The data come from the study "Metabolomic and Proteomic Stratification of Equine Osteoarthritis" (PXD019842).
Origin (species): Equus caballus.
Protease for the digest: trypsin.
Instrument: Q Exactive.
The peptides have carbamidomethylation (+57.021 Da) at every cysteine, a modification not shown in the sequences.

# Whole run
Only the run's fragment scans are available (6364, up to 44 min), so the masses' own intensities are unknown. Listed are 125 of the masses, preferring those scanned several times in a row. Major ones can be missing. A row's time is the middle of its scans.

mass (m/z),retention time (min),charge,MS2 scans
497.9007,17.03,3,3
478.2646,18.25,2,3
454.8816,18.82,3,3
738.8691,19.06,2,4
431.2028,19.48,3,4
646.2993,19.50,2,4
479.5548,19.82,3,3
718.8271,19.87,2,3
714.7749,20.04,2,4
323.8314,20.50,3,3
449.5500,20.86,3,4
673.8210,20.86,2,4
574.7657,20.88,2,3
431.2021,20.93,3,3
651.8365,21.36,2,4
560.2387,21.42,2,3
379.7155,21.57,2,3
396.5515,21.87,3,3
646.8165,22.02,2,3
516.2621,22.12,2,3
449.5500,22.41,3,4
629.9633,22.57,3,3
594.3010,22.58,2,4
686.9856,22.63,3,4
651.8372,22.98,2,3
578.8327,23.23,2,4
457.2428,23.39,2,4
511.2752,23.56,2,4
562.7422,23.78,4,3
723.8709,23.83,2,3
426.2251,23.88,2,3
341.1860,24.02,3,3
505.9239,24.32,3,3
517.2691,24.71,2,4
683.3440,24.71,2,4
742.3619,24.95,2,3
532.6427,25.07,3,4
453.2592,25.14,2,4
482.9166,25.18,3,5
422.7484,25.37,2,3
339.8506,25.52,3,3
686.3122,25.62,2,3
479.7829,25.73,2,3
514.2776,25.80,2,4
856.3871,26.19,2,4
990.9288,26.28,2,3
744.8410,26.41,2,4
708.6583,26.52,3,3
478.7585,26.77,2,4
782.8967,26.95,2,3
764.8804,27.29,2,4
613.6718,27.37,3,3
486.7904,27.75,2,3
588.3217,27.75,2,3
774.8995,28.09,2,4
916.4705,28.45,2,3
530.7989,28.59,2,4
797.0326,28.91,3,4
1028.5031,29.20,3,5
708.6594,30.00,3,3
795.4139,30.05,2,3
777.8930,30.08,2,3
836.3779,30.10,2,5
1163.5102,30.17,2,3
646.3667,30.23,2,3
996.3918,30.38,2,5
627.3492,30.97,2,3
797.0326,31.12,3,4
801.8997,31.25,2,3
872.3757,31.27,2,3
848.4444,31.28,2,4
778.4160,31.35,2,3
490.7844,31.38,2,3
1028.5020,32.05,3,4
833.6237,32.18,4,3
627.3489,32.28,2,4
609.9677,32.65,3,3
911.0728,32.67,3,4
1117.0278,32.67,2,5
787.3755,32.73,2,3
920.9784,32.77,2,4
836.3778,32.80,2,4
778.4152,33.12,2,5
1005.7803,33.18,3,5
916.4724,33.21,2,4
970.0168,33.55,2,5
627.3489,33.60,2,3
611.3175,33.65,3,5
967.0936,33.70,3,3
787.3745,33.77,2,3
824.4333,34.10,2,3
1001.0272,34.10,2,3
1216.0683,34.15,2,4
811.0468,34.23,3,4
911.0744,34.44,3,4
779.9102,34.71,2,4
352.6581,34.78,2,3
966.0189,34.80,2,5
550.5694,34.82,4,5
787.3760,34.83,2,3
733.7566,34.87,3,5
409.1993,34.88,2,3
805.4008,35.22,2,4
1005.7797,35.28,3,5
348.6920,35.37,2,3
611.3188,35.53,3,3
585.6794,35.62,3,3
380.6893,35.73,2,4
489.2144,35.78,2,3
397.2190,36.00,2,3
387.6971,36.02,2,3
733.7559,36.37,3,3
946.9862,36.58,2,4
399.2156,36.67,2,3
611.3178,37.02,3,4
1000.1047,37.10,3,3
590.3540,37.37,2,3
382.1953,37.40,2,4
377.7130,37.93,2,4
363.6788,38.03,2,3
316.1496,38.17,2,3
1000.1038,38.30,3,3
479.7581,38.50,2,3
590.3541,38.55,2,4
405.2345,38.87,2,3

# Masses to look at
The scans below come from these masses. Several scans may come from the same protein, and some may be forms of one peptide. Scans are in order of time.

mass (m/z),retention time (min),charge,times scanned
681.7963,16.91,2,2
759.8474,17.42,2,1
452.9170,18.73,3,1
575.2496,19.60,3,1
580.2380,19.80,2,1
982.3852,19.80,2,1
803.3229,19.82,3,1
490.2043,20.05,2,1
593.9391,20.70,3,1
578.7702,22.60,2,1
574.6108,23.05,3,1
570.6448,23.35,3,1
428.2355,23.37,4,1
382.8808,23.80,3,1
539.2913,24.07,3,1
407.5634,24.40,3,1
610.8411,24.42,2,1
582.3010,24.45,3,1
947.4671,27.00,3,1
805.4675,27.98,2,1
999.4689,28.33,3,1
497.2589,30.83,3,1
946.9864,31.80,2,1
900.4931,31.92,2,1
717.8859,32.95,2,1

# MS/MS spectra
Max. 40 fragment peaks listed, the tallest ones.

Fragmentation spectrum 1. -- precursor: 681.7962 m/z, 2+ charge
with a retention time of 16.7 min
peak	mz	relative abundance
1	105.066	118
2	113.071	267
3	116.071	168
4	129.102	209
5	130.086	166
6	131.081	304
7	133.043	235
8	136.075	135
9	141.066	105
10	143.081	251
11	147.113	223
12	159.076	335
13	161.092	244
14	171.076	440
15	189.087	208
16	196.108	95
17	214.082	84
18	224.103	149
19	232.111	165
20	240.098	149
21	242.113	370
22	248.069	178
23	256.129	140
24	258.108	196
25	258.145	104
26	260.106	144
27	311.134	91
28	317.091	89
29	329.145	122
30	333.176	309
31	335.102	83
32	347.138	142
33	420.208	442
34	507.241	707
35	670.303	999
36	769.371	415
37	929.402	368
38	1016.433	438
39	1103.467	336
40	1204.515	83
Candidate: ASTSSCVYSSGEK
ID confidence: 99%
Alternative assignments: none in contention
From: Complement component 4 binding protein alpha (C4BPA, A0A3Q2HVB6)
Ion assignments: [(129.102, "y1-H2O"), (130.086, "y1-NH3"), (131.081, "a2"), (133.043, "Imm-C(cam)"), (136.075, "Imm-Y"), (141.066, "b2-H2O"), (147.113, "y1"), (159.076, "b2"), (161.092, "int. ST-CO"), (171.076, "int. ST-H2O"), (189.087, "int. ST"), (232.111, "int. CV-CO"), (242.113, "b3-H2O"), (248.069, "int. SC"), (258.145, "y2-H2O"), (260.106, "int. CV"), (317.091, "int. SSC-H2O"), (329.145, "b4-H2O"), (333.176, "y3"), (335.102, "int. SSC"), (347.138, "int. SCV"), (420.208, "y4"), (507.241, "y5"), (670.303, "y6"), (769.371, "y7"), (929.402, "y8"), (1016.433, "y9"), (1103.467, "y10"), (1204.515, "y11")]

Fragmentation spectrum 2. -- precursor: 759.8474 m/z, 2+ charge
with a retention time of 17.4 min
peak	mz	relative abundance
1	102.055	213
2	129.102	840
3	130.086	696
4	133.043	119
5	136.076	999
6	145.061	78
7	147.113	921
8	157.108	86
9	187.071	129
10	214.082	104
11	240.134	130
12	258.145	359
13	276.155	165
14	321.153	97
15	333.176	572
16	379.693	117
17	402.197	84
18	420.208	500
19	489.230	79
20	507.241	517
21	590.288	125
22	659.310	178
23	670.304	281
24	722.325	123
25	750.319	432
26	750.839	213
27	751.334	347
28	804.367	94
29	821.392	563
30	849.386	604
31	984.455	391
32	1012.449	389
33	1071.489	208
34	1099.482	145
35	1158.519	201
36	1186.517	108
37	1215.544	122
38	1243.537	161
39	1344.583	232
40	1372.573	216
Compared with scan 1, the neutral mass is about 156.10 Da heavier. The peaks in common include scan 1's y1, y3, y4, y5 and y6.
Candidate: RASTSSCVYSSGEK
ID confidence: 99%
Alternative assignments: none in contention
From: Complement component 4 binding protein alpha (C4BPA, A0A3Q2HVB6)
Ion assignments: [(102.055, "Imm-E"), (129.102, "y1-H2O"), (130.086, "y1-NH3"), (133.043, "Imm-C(cam)"), (136.076, "Imm-Y"), (145.061, "int. SG"), (147.113, "y1"), (187.071, "int. GE"), (258.145, "y2-H2O"), (276.155, "y2"), (333.176, "y3"), (402.197, "y4-H2O"), (420.208, "y4"), (489.230, "y5-H2O"), (507.241, "y5"), (590.288, "b6"), (670.304, "y6"), (722.325, "a7"), (750.319, "b7"), (750.839, "precursor-H2O^2+"), (751.334, "precursor-NH3^2+"), (821.392, "a8"), (849.386, "b8"), (984.455, "a9"), (1012.449, "b9"), (1071.489, "a10"), (1099.482, "b10"), (1158.519, "a11"), (1186.517, "b11"), (1215.544, "a12"), (1243.537, "b12"), (1344.583, "y13-H2O"), (1372.573, "b13")]

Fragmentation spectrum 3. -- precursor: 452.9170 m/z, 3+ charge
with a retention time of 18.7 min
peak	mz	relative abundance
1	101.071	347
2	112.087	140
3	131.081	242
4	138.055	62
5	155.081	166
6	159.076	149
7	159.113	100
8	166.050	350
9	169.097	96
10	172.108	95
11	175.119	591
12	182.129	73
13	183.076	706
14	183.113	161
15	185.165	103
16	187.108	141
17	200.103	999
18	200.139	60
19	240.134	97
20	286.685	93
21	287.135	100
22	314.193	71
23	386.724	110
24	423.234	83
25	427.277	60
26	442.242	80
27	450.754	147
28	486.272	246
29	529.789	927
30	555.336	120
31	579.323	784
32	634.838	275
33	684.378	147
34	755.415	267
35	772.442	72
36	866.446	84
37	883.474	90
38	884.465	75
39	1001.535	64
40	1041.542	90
Candidate: AQVSAQAEQLRR
ID confidence: 99%
Alternative assignments: none in contention
From: Apolipoprotein A-IV (APOA4, A0A5F5PEE6)
Ion assignments: [(101.071, "Imm-Q"), (112.087, "Imm-R-NH3"), (131.081, "int. SA-CO"), (159.076, "int. SA"), (159.113, "int. VS-CO"), (169.097, "int. VS-H2O"), (172.108, "a2"), (175.119, "y1"), (183.076, "b2-NH3"), (187.108, "int. VS"), (200.103, "b2"), (286.685, "y4^2+"), (287.135, "int. SAQ"), (314.193, "y2-NH3"), (386.724, "y6^2+"), (427.277, "y3-NH3"), (442.242, "y7-NH3^2+"), (450.754, "y7^2+"), (486.272, "y8^2+"), (529.789, "y9^2+"), (555.336, "y4-NH3"), (579.323, "y10^2+"), (634.838, "y11-NH3^2+"), (684.378, "y5-NH3"), (755.415, "y6-NH3"), (772.442, "y6"), (883.474, "y7-NH3"), (1041.542, "y9-NH3")]

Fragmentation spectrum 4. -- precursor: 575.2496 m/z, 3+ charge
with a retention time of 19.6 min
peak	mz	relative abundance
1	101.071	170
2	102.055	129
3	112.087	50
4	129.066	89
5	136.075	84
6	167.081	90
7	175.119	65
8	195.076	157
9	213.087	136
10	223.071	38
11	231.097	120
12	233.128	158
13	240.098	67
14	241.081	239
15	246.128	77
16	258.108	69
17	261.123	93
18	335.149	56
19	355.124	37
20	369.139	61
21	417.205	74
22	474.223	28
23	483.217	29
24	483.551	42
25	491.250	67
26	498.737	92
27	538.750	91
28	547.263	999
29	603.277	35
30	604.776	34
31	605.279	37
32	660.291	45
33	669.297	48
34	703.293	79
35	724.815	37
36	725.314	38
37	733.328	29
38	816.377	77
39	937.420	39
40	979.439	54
Candidate: EEQEDPYLNDRCR
ID confidence: 99%
Alternative assignments: none in contention
From: Fibulin-1 (FBLN1, A0A3Q2GXX5)
Ion assignments: [(101.071, "Imm-Q"), (102.055, "a1"), (112.087, "Imm-R-NH3"), (136.075, "Imm-Y"), (175.119, "y1"), (213.087, "int. DP"), (231.097, "a2"), (233.128, "int. PY-CO"), (240.098, "int. EQ-H2O"), (241.081, "b2-H2O"), (246.128, "y3^2+"), (258.108, "int. EQ"), (261.123, "int. PY"), (335.149, "y2"), (369.139, "b3-H2O"), (417.205, "y6^2+"), (474.223, "y3-NH3"), (491.250, "y3"), (498.737, "y7^2+"), (538.750, "y8-NH3^2+"), (547.263, "y8^2+"), (603.277, "int. PYLND"), (604.776, "y9^2+"), (605.279, "y9^2+ isotope"), (660.291, "y10-H2O^2+"), (669.297, "y10^2+"), (703.293, "y5-NH3"), (724.815, "y11-NH3^2+"), (725.314, "y11-NH3^2+ isotope"), (733.328, "y11^2+"), (816.377, "y6-NH3"), (979.439, "y7-NH3")]

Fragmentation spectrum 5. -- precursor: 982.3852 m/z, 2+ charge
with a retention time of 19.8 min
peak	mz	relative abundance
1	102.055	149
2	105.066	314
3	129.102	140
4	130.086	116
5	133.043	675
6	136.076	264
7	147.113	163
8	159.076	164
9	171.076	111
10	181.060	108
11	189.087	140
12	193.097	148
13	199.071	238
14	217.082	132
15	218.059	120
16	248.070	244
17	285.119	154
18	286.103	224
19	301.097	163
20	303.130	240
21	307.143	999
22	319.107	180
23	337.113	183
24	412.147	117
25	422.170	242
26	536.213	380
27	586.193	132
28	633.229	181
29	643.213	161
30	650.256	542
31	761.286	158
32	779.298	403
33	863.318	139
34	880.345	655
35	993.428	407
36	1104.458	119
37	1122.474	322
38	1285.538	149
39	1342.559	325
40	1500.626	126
Candidate: ESSCGTGYELTENNDCK
ID confidence: 99%
Alternative assignments: none in contention
From: Fibulin-1 (FBLN1, A0A3Q2GXX5)
Ion assignments: [(102.055, "a1"), (129.102, "y1-H2O"), (130.086, "y1-NH3"), (133.043, "Imm-C(cam)"), (136.076, "Imm-Y"), (147.113, "y1"), (159.076, "int. GT"), (189.087, "a2"), (199.071, "b2-H2O"), (217.082, "b2"), (218.059, "int. CG"), (248.070, "int. SC"), (286.103, "b3-H2O"), (301.097, "int. CGT-H2O"), (307.143, "y2"), (319.107, "int. CGT"), (422.170, "y3"), (536.213, "y4"), (633.229, "y5-NH3"), (650.256, "y5"), (761.286, "y6-H2O"), (779.298, "y6"), (863.318, "y7-NH3"), (880.345, "y7"), (993.428, "y8"), (1104.458, "y9-H2O"), (1122.474, "y9"), (1285.538, "y10"), (1342.559, "y11"), (1500.626, "y13")]

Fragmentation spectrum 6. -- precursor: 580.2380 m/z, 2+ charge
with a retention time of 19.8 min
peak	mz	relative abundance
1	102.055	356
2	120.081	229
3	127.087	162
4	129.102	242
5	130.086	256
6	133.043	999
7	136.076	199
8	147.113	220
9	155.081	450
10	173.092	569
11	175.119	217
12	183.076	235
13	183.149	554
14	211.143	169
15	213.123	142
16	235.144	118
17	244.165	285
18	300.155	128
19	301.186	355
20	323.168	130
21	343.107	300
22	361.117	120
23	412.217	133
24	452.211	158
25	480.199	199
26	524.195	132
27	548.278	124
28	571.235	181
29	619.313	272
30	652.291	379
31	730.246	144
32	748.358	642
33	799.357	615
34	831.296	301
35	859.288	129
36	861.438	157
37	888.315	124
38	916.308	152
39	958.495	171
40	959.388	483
Candidate: EACFAEEGPK, carrying a sodium ion in place of a proton (+21.982 Da) at an undetermined site
ID confidence: 90%
Alternative assignments: none in contention
From: Albumin (ALB, P35747)
Ion assignments: [(102.055, "a1"), (120.081, "Imm-F"), (127.087, "int. GP-CO"), (129.102, "y1-H2O"), (130.086, "y1-NH3"), (133.043, "Imm-C(cam)"), (147.113, "y1"), (155.081, "int. GP"), (173.092, "a2"), (183.076, "b2-H2O"), (244.165, "y2"), (301.186, "y3"), (343.107, "b3-H2O"), (361.117, "b3"), (452.211, "y4"), (480.199, "y8^2+"), (571.235, "precursor-H2O^2+"), (652.291, "y6"), (799.357, "y7"), (831.296, "a7"), (859.288, "b7"), (888.315, "a8"), (916.308, "b8"), (959.388, "y8")]

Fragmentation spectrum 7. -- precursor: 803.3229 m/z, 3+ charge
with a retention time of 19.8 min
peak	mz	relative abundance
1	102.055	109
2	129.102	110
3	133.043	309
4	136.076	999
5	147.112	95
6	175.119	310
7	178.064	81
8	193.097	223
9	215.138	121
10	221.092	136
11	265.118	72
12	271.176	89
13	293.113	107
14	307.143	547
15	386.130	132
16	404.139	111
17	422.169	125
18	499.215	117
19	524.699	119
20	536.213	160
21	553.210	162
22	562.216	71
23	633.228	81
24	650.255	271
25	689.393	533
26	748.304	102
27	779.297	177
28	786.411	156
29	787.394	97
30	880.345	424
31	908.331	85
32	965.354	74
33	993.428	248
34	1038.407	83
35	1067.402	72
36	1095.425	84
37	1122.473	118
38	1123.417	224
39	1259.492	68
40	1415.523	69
Relative to scan 5, this peptide measures about 444.19 Da heavier. Recurring here: scan 5's y2, y3, y4, y5, y6, y7, y8 and y9.
Candidate: CQRESSCGTGYELTENNDCK
ID confidence: 99%
Alternative assignments: none in contention
From: Fibulin-1 (FBLN1, A0A3Q2GXX5)
Ion assignments: [(102.055, "Imm-E"), (129.102, "y1-H2O"), (133.043, "a1"), (136.076, "Imm-Y"), (147.112, "y1"), (193.097, "int. GY-CO"), (215.138, "int. LT"), (221.092, "int. GY"), (265.118, "int. YE-CO"), (293.113, "int. YE"), (307.143, "y2"), (422.169, "y3"), (524.699, "b9-H2O^2+"), (536.213, "y4"), (553.210, "b10-H2O^2+"), (562.216, "b10^2+"), (633.228, "y5-NH3"), (650.255, "y5"), (748.304, "b6"), (779.297, "y6"), (880.345, "y7"), (908.331, "b7"), (965.354, "b8"), (993.428, "y8"), (1095.425, "a10"), (1122.473, "y9"), (1123.417, "b10"), (1415.523, "b12")]

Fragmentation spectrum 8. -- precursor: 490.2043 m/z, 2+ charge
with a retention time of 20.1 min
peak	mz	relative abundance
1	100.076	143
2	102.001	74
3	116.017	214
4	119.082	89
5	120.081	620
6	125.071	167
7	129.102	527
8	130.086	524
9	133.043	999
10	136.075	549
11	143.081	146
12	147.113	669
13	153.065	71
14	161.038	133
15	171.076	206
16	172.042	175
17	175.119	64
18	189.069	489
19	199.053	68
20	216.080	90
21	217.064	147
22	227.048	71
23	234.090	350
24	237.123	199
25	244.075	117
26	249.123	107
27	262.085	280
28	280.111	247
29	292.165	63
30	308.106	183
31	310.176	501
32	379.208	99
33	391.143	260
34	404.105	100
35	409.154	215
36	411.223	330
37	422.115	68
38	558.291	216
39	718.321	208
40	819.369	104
Candidate: CTCFTYK
ID confidence: 99%
Alternative assignments: none in contention
From: Endothelin-3 (A0A9L0T1R5)
Ion assignments: [(120.081, "Imm-F"), (129.102, "y1-H2O"), (130.086, "y1-NH3"), (133.043, "a1"), (136.075, "Imm-Y"), (147.113, "y1"), (234.090, "a2"), (244.075, "b2-H2O"), (249.123, "int. FT"), (262.085, "b2"), (280.111, "int. CF-CO"), (292.165, "y2-H2O"), (308.106, "int. CF"), (310.176, "y2"), (391.143, "int. TCF-H2O"), (404.105, "b3-H2O"), (409.154, "int. TCF"), (411.223, "y3"), (422.115, "b3"), (558.291, "y4"), (718.321, "y5"), (819.369, "y6")]

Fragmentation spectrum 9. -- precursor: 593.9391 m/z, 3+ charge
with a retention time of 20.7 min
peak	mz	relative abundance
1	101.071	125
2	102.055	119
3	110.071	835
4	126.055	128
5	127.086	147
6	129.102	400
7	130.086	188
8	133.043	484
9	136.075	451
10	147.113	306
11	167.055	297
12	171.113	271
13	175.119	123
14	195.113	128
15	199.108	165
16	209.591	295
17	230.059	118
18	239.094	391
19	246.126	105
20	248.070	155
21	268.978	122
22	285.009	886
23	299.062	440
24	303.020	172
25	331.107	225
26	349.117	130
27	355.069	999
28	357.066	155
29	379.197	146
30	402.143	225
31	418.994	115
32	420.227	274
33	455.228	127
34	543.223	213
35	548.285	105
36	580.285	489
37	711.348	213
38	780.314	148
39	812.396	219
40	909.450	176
Candidate: CSTPPPSSGPTYQCLK
ID confidence: 99%
Alternative assignments: none in contention
From: Plasminogen (PLG, A0A9L0SQ87)
Ion assignments: [(101.071, "Imm-Q"), (129.102, "y1-H2O"), (130.086, "y1-NH3"), (133.043, "a1"), (136.075, "Imm-Y"), (147.113, "y1"), (230.059, "b2-H2O"), (248.070, "b2"), (331.107, "b3-H2O"), (349.117, "b3"), (379.197, "int. PPPS"), (420.227, "y3"), (455.228, "y7^2+"), (543.223, "b5"), (548.285, "y4"), (711.348, "y5"), (812.396, "y6"), (909.450, "y7")]

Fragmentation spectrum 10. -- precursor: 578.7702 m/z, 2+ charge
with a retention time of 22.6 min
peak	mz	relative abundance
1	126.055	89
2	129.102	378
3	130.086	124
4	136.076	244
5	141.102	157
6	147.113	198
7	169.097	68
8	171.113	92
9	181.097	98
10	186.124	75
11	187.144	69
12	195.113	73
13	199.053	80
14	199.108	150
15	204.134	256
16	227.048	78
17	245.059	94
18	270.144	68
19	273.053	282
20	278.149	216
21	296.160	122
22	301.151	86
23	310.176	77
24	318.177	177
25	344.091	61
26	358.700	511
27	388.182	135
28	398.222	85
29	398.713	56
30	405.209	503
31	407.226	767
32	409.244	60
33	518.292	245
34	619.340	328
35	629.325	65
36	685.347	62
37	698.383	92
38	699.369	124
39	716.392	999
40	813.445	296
Candidate: no confident match

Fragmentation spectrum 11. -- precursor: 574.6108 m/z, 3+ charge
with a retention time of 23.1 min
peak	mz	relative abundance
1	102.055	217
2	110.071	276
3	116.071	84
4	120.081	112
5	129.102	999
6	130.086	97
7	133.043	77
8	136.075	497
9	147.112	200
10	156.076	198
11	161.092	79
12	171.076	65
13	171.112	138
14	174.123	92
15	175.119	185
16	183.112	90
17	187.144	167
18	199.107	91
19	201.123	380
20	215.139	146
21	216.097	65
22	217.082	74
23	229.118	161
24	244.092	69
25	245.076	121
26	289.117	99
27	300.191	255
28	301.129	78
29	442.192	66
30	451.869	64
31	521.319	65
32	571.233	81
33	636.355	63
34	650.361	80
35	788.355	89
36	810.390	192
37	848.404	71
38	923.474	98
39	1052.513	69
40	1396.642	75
Candidate: VEPTNEEICEAFRK
ID confidence: 99%
Alternative assignments: none in contention
From: Vitamin D-binding protein (GC, F6T0P6)
Ion assignments: [(102.055, "Imm-E"), (120.081, "Imm-F"), (129.102, "y1-H2O"), (130.086, "y1-NH3"), (133.043, "Imm-C(cam)"), (147.112, "y1"), (201.123, "a2"), (229.118, "b2"), (442.192, "int. EPTN"), (521.319, "y4"), (571.233, "int. PTNEE"), (650.361, "y5"), (788.355, "b13^2+"), (810.390, "y6"), (923.474, "y7"), (1052.513, "y8"), (1396.642, "y11")]

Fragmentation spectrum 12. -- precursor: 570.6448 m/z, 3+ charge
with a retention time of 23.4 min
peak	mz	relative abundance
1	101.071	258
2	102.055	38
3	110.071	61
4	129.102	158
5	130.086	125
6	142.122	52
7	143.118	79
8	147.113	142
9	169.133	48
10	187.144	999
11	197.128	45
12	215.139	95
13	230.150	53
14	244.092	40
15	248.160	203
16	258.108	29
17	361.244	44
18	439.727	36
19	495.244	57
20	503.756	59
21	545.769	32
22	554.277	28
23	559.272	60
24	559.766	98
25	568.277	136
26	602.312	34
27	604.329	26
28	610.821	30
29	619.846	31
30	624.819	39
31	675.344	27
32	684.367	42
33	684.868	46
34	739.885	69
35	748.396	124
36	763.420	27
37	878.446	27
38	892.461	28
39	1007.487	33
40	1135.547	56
Candidate: TLQELRVHENEITK
ID confidence: 99%
Alternative assignments: none in contention
From: Decorin (DCN, O46542)
Ion assignments: [(101.071, "Imm-Q"), (102.055, "Imm-E"), (110.071, "Imm-H"), (129.102, "y1-H2O"), (130.086, "y1-NH3"), (147.113, "y1"), (187.144, "a2"), (197.128, "b2-H2O"), (215.139, "b2"), (230.150, "y2-H2O"), (244.092, "int. EN"), (248.160, "y2"), (258.108, "int. QE"), (361.244, "y3"), (602.312, "b10-NH3^2+"), (604.329, "y5"), (610.821, "b10^2+"), (619.846, "y10^2+"), (675.344, "b11^2+"), (684.367, "y11^2+"), (684.868, "y11^2+ isotope"), (739.885, "y12-NH3^2+"), (748.396, "y12^2+")]

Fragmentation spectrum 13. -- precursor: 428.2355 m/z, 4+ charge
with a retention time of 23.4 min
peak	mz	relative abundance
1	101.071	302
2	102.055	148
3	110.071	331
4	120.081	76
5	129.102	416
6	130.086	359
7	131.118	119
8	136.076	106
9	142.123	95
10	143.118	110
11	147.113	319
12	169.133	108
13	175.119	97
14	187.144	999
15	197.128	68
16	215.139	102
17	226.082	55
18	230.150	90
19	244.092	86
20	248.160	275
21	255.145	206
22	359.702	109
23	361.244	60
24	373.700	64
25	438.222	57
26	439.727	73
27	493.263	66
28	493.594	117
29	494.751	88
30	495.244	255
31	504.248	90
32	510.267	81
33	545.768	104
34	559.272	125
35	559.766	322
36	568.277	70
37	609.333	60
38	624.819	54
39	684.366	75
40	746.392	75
The same neutral mass as scan 12, in a different charge state and at about the same time. The peaks in common include scan 12's b2, y1, y2, y3 and y11^2+.
Candidate: TLQELRVHENEITK
ID confidence: 90%
Alternative assignments: none in contention
From: Decorin (DCN, O46542)
Ion assignments: [(101.071, "Imm-Q"), (102.055, "Imm-E"), (110.071, "Imm-H"), (129.102, "y1-H2O"), (130.086, "y1-NH3"), (147.113, "y1"), (187.144, "a2"), (197.128, "b2-H2O"), (215.139, "b2"), (226.082, "int. EN-H2O"), (230.150, "y2-H2O"), (244.092, "int. EN"), (248.160, "y2"), (361.244, "y3"), (684.366, "y11^2+")]

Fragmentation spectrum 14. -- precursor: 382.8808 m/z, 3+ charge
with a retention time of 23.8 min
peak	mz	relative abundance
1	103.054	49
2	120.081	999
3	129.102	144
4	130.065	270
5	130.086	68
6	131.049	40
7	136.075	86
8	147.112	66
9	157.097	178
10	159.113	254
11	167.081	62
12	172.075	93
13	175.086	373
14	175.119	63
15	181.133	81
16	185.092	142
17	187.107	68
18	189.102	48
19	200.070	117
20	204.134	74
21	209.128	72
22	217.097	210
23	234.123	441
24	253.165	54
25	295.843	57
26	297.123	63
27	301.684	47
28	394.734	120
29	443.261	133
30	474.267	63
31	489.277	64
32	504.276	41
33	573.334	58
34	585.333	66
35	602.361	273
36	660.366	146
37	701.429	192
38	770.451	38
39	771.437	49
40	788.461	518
Candidate: NFPSVLREGK
ID confidence: 99%
Alternative assignments: none in contention
From: Ig mu chain C region (IGHM, A0A9L0S925)
Ion assignments: [(120.081, "Imm-F"), (129.102, "y1-H2O"), (130.086, "y1-NH3"), (147.112, "y1"), (157.097, "int. PS-CO"), (167.081, "int. PS-H2O"), (185.092, "int. PS"), (187.107, "y2-NH3"), (204.134, "y2"), (234.123, "a2"), (295.843, "y8^3+"), (301.684, "y5^2+"), (394.734, "y7^2+"), (443.261, "y8^2+"), (489.277, "y4"), (585.333, "y5-NH3"), (602.361, "y5"), (701.429, "y6"), (770.451, "y7-H2O"), (771.437, "y7-NH3"), (788.461, "y7")]

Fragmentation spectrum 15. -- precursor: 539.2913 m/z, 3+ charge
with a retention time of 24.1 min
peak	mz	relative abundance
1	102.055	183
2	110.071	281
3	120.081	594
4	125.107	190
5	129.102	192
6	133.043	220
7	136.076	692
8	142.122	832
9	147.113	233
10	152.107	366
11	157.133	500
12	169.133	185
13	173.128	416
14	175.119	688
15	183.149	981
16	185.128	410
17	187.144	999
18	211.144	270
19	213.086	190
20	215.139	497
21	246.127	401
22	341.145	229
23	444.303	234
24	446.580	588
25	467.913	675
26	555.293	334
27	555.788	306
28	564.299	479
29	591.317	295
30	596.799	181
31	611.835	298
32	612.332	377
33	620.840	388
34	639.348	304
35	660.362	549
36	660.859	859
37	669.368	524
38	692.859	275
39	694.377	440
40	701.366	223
Candidate: LTPLAEEM(+15.99)RDRLR
ID confidence: 90%
Alternative assignments: none in contention
From: Apolipoprotein A-I (APOA1, A0A9L0RR06)
Ion assignments: [(102.055, "Imm-E"), (175.119, "y1"), (187.144, "a2"), (215.139, "b2"), (444.303, "y3"), (467.913, "y11^3+"), (669.368, "y11-CH4SO^2+"), (692.859, "y11-NH3^2+"), (701.366, "y11^2+")]

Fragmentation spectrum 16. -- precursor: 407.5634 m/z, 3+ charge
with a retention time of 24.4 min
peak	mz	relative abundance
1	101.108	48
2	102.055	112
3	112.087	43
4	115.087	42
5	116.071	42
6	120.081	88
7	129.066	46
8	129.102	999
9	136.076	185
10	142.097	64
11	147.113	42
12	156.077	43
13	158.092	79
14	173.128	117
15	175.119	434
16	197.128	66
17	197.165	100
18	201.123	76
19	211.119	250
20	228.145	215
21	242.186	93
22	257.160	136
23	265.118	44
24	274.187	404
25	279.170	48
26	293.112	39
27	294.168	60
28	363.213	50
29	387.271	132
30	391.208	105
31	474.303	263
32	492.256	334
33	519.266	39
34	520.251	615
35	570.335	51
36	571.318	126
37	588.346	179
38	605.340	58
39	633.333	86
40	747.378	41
Candidate: ARYEINSLVR
ID confidence: 99%
Alternative assignments: none in contention
From: Aggrecan core protein (ACAN, F7C3C6)
Ion assignments: [(102.055, "Imm-E"), (112.087, "Imm-R-NH3"), (136.076, "Imm-Y"), (158.092, "y1-NH3"), (173.128, "int. SL-CO"), (175.119, "y1"), (201.123, "int. SL"), (211.119, "b2-NH3"), (228.145, "b2"), (257.160, "y2-NH3"), (265.118, "int. YE-CO"), (274.187, "y2"), (293.112, "int. YE"), (363.213, "a3"), (387.271, "y3"), (391.208, "b3"), (474.303, "y4"), (492.256, "a4"), (520.251, "b4"), (570.335, "y5-H2O"), (571.318, "y5-NH3"), (588.346, "y5"), (605.340, "a5"), (633.333, "b5"), (747.378, "b6")]

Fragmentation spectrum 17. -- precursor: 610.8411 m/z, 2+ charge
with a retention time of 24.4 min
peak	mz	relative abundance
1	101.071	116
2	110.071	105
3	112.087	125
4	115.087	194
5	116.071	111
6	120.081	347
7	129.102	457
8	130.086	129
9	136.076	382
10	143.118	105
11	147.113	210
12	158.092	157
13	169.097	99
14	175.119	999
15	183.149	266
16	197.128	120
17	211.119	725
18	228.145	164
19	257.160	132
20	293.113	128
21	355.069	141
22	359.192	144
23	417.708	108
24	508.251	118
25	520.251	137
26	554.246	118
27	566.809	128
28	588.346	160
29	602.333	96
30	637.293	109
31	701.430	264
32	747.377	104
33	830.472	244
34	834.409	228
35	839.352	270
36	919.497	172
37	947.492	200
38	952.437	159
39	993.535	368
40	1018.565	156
Same neutral mass as scan 16, in a different charge state and at about the same time. Shared peaks include that scan's b2, b4, b6, y1 and y5.
Candidate: ARYEINSLVR
ID confidence: 99%
Alternative assignments: none in contention
From: Aggrecan core protein (ACAN, F7C3C6)
Ion assignments: [(112.087, "Imm-R-NH3"), (136.076, "Imm-Y"), (158.092, "y1-NH3"), (175.119, "y1"), (211.119, "b2-NH3"), (228.145, "b2"), (257.160, "y2-NH3"), (293.113, "int. YE"), (417.708, "b7^2+"), (520.251, "b4"), (566.809, "y9-NH3^2+"), (588.346, "y5"), (602.333, "precursor-NH3^2+"), (701.430, "y6"), (747.377, "b6"), (830.472, "y7"), (834.409, "b7"), (919.497, "a8"), (947.492, "b8"), (993.535, "y8")]

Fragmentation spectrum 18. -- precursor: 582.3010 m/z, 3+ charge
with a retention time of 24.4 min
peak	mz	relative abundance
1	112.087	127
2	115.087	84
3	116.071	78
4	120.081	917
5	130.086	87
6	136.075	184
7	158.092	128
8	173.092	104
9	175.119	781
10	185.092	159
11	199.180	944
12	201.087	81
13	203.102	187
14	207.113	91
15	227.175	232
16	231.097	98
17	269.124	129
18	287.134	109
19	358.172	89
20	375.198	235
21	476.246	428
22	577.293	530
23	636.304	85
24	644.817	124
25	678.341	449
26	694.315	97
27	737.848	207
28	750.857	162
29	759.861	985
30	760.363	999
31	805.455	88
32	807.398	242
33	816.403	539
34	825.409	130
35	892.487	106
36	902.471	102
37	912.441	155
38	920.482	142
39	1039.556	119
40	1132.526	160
Candidate: ILTERGYSFTTTAER
ID confidence: 99%
Alternative assignments: none in contention
From: Actin, cytoplasmic 1 (ACTB, P60708)
Ion assignments: [(112.087, "Imm-R-NH3"), (120.081, "Imm-F"), (136.075, "Imm-Y"), (158.092, "y1-NH3"), (173.092, "int. TA"), (175.119, "y1"), (185.092, "int. TT-H2O"), (199.180, "a2"), (201.087, "int. AE"), (203.102, "int. TT"), (227.175, "b2"), (231.097, "int. TE"), (287.134, "y2-NH3"), (358.172, "y3-NH3"), (375.198, "y3"), (476.246, "y4"), (577.293, "y5"), (636.304, "y11-NH3^2+"), (644.817, "y11^2+"), (678.341, "y6"), (750.857, "y13-H2O^2+"), (759.861, "y13^2+"), (760.363, "y13^2+ isotope"), (807.398, "y7-H2O"), (816.403, "y14^2+"), (825.409, "y7"), (892.487, "a8"), (902.471, "b8-H2O"), (912.441, "y8"), (920.482, "b8"), (1132.526, "y10")]

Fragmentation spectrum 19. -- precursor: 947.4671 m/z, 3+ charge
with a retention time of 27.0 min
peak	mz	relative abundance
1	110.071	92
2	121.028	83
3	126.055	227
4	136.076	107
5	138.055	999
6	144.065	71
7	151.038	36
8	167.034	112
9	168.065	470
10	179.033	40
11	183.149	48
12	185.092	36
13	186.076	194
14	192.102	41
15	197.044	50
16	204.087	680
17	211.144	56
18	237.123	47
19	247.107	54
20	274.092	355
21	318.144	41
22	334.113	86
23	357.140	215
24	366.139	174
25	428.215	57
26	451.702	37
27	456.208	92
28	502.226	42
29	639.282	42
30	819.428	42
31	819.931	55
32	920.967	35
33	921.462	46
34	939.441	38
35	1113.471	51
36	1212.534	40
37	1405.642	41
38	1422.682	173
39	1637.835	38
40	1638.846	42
Candidate: YTASSQVLLPSGDVPLVCTVNHSN(-17.03)GNK
ID confidence: 20%
Alternative assignments: YTASSQVLLPSGDVPLVCTVNHSNGN(-17.03)K 20%
Too few site-determining ions to place the modification firmly.
From: Ig mu chain C region (IGHM, A0A9L0S925), if the peptide is right
Ion assignments (best match): [(110.071, "Imm-H"), (136.076, "Imm-Y"), (237.123, "a2"), (247.107, "b2-H2O"), (318.144, "b3-H2O"), (502.226, "y5"), (639.282, "y6"), (939.441, "y18^2+"), (1113.471, "y10"), (1212.534, "y11"), (1405.642, "y13-NH3"), (1422.682, "y13")]

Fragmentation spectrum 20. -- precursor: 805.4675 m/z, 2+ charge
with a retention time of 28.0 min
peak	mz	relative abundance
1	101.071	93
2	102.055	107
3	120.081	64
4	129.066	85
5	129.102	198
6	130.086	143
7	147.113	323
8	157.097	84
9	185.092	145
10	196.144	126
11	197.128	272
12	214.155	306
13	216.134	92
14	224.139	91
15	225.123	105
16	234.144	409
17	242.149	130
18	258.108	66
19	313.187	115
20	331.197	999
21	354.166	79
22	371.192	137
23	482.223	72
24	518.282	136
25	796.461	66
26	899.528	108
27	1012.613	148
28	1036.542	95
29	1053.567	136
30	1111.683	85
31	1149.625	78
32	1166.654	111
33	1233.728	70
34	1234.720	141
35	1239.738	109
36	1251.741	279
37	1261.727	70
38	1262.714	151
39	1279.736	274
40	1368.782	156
Candidate: QLEQVIARDLLPSK
ID confidence: 99%
Alternative assignments: none in contention
From: Fibrinogen alpha chain (FGA, A0A3Q2HTG2)
Ion assignments: [(101.071, "a1"), (102.055, "Imm-E"), (129.102, "y1-H2O"), (130.086, "y1-NH3"), (147.113, "y1"), (157.097, "int. PS-CO"), (185.092, "int. PS"), (214.155, "a2"), (216.134, "y2-H2O"), (224.139, "b2-H2O"), (225.123, "b2-NH3"), (234.144, "y2"), (242.149, "b2"), (258.108, "int. EQ"), (313.187, "y3-H2O"), (331.197, "y3"), (354.166, "b3-NH3"), (371.192, "b3"), (482.223, "b4-NH3"), (518.282, "b9-H2O^2+"), (796.461, "precursor-H2O^2+"), (899.528, "y8"), (1012.613, "y9"), (1036.542, "b9-NH3"), (1053.567, "b9"), (1111.683, "y10"), (1149.625, "b10-NH3"), (1166.654, "b10"), (1239.738, "y11"), (1251.741, "a11"), (1261.727, "b11-H2O"), (1262.714, "b11-NH3"), (1279.736, "b11"), (1368.782, "y12")]

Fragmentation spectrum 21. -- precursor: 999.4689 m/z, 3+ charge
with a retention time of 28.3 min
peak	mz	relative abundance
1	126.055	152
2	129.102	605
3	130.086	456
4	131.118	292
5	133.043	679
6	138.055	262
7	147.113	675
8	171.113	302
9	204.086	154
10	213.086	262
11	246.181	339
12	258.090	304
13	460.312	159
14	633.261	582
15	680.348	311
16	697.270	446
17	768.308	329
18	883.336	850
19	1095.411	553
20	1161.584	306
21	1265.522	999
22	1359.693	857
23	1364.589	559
Candidate: DAGGCVHADPDLGVLCPTGCQLQDTLVK
ID confidence: 90%
Alternative assignments: none in contention
From: Fibrinogen beta chain (FGB, F6PH38)
Ion assignments: [(129.102, "y1-H2O"), (130.086, "y1-NH3"), (133.043, "Imm-C(cam)"), (147.113, "y1"), (171.113, "int. LG"), (213.086, "int. DP"), (246.181, "y2"), (258.090, "int. CP"), (460.312, "y4"), (633.261, "b13^2+"), (680.348, "y12^2+"), (697.270, "b7"), (768.308, "b8"), (883.336, "b9"), (1095.411, "b11"), (1161.584, "y10"), (1265.522, "b13"), (1359.693, "y12"), (1364.589, "b14")]

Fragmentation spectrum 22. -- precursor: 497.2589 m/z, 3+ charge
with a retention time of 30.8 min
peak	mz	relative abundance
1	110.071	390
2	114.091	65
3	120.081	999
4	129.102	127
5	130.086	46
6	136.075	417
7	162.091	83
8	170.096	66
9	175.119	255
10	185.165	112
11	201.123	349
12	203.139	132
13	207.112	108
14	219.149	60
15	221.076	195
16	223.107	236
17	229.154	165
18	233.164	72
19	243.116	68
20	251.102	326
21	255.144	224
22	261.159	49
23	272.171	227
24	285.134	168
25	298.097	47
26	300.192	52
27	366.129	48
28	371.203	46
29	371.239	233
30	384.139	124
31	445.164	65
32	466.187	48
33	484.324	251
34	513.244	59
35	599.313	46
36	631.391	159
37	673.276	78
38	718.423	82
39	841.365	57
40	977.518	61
Candidate: DLFHCVSFIVPR
ID confidence: 99%
Alternative assignments: none in contention
From: Alpha-2-macroglobulin (A2M, F6RI47)
Ion assignments: [(110.071, "Imm-H"), (120.081, "Imm-F"), (175.119, "y1"), (201.123, "a2"), (233.164, "int. LF-CO"), (255.144, "y2-NH3"), (261.159, "int. LF"), (272.171, "y2"), (285.134, "int. FH"), (298.097, "int. HC"), (371.239, "y3"), (445.164, "int. FHC"), (484.324, "y4"), (513.244, "b4"), (631.391, "y5"), (673.276, "b5"), (718.423, "y6"), (841.365, "b7-H2O"), (977.518, "y8")]

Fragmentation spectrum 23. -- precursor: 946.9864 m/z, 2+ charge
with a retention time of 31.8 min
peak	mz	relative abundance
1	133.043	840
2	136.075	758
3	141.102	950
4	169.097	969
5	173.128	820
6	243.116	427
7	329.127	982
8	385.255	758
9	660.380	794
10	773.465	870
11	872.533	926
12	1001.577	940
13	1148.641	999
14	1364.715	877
Candidate: SIPACTDFEVIQFPLR
ID confidence: 90%
Alternative assignments: none in contention
From: SPARC (SPARCL1, F6Z1X6)
Ion assignments: [(133.043, "Imm-C(cam)"), (141.102, "int. PA-CO"), (169.097, "int. PA"), (173.128, "a2"), (329.127, "int. PAC"), (385.255, "y3"), (660.380, "y5"), (773.465, "y6"), (872.533, "y7"), (1001.577, "y8"), (1148.641, "y9"), (1364.715, "y11")]

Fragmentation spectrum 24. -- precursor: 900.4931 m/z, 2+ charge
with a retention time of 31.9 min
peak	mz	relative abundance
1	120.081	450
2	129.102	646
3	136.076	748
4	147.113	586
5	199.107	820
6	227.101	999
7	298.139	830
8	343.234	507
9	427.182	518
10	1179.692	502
Candidate: PEAELSPASVYSLLPVK
ID confidence: 90%
Alternative assignments: none in contention
From: Alpha-2-macroglobulin (A2M, F6RI47)
Ion assignments: [(129.102, "y1-H2O"), (136.076, "Imm-Y"), (147.113, "y1"), (199.107, "a2"), (227.101, "b2"), (298.139, "b3"), (343.234, "y3"), (427.182, "b4")]

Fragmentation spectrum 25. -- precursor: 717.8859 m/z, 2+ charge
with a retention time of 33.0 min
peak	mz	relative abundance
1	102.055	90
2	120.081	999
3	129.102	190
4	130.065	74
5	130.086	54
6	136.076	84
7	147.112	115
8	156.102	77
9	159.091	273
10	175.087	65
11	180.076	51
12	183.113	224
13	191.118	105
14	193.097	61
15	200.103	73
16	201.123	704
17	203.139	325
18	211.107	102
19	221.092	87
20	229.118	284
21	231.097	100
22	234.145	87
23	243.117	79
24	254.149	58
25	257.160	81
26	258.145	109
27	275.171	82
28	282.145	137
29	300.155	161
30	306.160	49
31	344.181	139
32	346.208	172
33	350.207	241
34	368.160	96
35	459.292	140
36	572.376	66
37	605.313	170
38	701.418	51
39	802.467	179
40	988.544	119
Candidate: EVAFWTELLAQK
ID confidence: 99%
Alternative assignments: none in contention
From: Carboxylic ester hydrolase (LOC100050685, A0A9L0SFT5)
Ion assignments: [(102.055, "a1"), (120.081, "Imm-F"), (129.102, "y1-H2O"), (130.086, "y1-NH3"), (147.112, "y1"), (159.091, "Imm-W"), (200.103, "int. AQ"), (201.123, "a2"), (211.107, "b2-H2O"), (229.118, "b2"), (231.097, "int. TE"), (257.160, "y2-H2O"), (258.145, "y2-NH3"), (275.171, "y2"), (282.145, "b3-H2O"), (300.155, "b3"), (344.181, "int. TEL"), (346.208, "y3"), (459.292, "y4"), (572.376, "y5"), (701.418, "y6"), (802.467, "y7"), (988.544, "y8")]

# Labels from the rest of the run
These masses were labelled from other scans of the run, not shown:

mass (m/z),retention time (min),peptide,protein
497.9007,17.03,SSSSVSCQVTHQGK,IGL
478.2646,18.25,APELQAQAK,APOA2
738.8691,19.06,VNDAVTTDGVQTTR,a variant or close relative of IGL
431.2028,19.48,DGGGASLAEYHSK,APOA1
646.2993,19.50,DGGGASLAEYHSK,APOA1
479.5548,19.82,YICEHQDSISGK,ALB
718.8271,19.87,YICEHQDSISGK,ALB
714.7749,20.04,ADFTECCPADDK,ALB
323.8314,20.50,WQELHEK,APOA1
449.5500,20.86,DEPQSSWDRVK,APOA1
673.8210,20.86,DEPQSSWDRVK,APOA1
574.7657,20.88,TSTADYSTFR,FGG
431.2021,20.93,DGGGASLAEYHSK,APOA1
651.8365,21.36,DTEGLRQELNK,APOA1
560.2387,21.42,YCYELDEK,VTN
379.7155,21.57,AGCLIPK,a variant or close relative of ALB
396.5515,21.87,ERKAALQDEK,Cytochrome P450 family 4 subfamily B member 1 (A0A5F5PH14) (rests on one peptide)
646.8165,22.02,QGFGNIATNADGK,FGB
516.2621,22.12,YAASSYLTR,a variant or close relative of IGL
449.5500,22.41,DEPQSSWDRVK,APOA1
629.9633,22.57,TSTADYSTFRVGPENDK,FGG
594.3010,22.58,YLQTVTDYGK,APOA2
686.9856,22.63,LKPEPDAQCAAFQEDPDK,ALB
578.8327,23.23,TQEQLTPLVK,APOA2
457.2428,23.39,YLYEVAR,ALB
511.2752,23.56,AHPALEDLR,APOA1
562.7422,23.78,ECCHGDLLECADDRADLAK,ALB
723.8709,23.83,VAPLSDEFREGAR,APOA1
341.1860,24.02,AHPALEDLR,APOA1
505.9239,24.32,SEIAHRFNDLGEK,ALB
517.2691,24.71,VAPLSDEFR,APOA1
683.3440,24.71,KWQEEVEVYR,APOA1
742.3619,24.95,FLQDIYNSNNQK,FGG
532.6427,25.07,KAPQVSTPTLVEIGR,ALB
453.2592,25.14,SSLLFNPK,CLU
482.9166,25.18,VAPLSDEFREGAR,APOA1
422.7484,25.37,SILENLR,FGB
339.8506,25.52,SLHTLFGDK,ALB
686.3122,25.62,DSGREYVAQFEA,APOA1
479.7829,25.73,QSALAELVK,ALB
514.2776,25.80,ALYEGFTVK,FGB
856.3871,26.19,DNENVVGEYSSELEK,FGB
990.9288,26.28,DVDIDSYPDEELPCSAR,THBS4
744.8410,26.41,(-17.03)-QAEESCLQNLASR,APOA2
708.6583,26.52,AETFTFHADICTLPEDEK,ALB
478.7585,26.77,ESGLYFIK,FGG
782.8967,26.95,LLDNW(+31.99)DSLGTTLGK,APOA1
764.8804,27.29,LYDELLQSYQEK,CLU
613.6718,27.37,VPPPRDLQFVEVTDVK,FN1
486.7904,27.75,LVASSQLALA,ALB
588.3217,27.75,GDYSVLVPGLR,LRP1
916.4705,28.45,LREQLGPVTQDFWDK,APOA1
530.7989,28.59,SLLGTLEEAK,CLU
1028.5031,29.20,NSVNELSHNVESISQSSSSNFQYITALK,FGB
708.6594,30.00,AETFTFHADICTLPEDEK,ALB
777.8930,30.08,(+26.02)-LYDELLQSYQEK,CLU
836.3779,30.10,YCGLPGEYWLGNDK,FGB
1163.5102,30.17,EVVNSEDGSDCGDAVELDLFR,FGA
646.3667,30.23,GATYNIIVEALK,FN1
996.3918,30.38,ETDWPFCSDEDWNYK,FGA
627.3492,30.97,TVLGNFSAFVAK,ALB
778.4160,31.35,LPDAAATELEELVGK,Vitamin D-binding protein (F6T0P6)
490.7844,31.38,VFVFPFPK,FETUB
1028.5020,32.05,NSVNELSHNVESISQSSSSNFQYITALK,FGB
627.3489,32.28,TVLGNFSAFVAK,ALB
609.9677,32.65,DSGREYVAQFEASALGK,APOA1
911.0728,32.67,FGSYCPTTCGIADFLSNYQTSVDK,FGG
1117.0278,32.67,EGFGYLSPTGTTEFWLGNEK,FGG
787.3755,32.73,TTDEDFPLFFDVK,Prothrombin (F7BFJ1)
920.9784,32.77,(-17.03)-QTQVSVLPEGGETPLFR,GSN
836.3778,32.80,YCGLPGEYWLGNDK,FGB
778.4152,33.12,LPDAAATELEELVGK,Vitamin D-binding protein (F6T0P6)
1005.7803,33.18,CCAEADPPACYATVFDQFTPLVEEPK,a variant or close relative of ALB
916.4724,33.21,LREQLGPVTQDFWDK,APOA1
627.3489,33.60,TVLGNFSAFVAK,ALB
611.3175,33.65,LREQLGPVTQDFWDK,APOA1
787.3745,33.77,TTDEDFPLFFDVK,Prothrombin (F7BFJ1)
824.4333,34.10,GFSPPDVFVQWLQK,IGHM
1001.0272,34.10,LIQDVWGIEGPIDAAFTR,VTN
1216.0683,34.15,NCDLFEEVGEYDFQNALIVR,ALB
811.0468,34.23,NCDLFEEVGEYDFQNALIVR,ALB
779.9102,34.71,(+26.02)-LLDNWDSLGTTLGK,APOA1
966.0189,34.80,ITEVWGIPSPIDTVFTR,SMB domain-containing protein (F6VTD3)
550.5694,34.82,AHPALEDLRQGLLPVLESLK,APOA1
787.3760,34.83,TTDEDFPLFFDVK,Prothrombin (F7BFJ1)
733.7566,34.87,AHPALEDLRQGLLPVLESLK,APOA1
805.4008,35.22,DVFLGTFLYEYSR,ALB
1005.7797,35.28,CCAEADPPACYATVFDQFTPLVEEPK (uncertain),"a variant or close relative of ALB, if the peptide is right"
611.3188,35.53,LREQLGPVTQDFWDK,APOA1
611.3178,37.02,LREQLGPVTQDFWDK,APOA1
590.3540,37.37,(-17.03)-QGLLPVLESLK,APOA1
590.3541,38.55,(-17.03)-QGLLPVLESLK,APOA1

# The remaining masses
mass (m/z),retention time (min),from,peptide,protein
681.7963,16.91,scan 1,ASTSSCVYSSGEK,C4BPA
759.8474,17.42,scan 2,RASTSSCVYSSGEK,C4BPA
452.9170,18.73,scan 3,AQVSAQAEQLRR,APOA4
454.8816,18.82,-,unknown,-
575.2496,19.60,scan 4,EEQEDPYLNDRCR,FBLN1
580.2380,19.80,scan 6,EACFAEEGPK + a sodium ion in place of a proton (+21.982 Da) (site open),ALB
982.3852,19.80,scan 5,ESSCGTGYELTENNDCK,FBLN1
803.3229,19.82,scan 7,CQRESSCGTGYELTENNDCK,FBLN1
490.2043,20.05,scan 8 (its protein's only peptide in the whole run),CTCFTYK,Endothelin-3 (A0A9L0T1R5) (rests on one peptide)
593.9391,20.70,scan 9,CSTPPPSSGPTYQCLK,PLG
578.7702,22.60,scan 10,unknown,-
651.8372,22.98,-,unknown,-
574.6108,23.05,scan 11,VEPTNEEICEAFRK,Vitamin D-binding protein (F6T0P6)
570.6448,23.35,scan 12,TLQELRVHENEITK,DCN
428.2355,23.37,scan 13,TLQELRVHENEITK,DCN
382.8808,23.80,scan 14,NFPSVLREGK,IGHM
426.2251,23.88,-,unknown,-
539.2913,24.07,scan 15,LTPLAEEM(+15.99)RDRLR,APOA1
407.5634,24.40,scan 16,ARYEINSLVR,ACAN
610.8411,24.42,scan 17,ARYEINSLVR,ACAN
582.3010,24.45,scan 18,ILTERGYSFTTTAER,ACTB
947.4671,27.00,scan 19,YTASSQVLLPSGDVPLVCTVNHSN(-17.03)GNK (only a guess),"IGHM, if the peptide is right"
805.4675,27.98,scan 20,QLEQVIARDLLPSK,FGA
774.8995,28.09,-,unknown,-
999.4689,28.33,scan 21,DAGGCVHADPDLGVLCPTGCQLQDTLVK,FGB
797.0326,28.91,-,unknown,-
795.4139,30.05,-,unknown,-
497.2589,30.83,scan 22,DLFHCVSFIVPR,A2M
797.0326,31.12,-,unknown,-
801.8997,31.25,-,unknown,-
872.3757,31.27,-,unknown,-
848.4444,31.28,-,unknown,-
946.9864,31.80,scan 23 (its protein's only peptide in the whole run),SIPACTDFEVIQFPLR,SPARCL1 (rests on one peptide)
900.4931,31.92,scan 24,PEAELSPASVYSLLPVK,A2M
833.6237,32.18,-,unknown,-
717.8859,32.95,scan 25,EVAFWTELLAQK,Carboxylic ester hydrolase (A0A9L0SFT5)
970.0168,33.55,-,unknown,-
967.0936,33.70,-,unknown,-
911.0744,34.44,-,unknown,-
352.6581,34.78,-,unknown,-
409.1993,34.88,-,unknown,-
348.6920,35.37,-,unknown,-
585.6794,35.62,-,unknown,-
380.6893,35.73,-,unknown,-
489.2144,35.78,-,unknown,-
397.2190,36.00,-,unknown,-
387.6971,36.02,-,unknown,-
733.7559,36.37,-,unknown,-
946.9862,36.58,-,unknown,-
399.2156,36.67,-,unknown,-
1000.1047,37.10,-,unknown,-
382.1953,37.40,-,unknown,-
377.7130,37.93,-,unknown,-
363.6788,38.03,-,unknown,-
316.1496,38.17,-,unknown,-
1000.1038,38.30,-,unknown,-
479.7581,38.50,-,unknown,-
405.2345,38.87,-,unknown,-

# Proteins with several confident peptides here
- Scans 1 and 2: 2 peptides of Complement component 4 binding protein alpha (C4BPA, A0A3Q2HVB6). These scans cover residues 501-514 of its 714 residues.
- Scans 4, 5 and 7: 3 peptides of Fibulin-1 (FBLN1, A0A3Q2GXX5). These scans cover residues 171-183 and 244-263 of its 705 residues.
- Scans 22 and 24: 2 peptides of Alpha-2-macroglobulin (A2M, F6RI47). These scans cover residues 82-93 and 609-625 of its 1476 residues.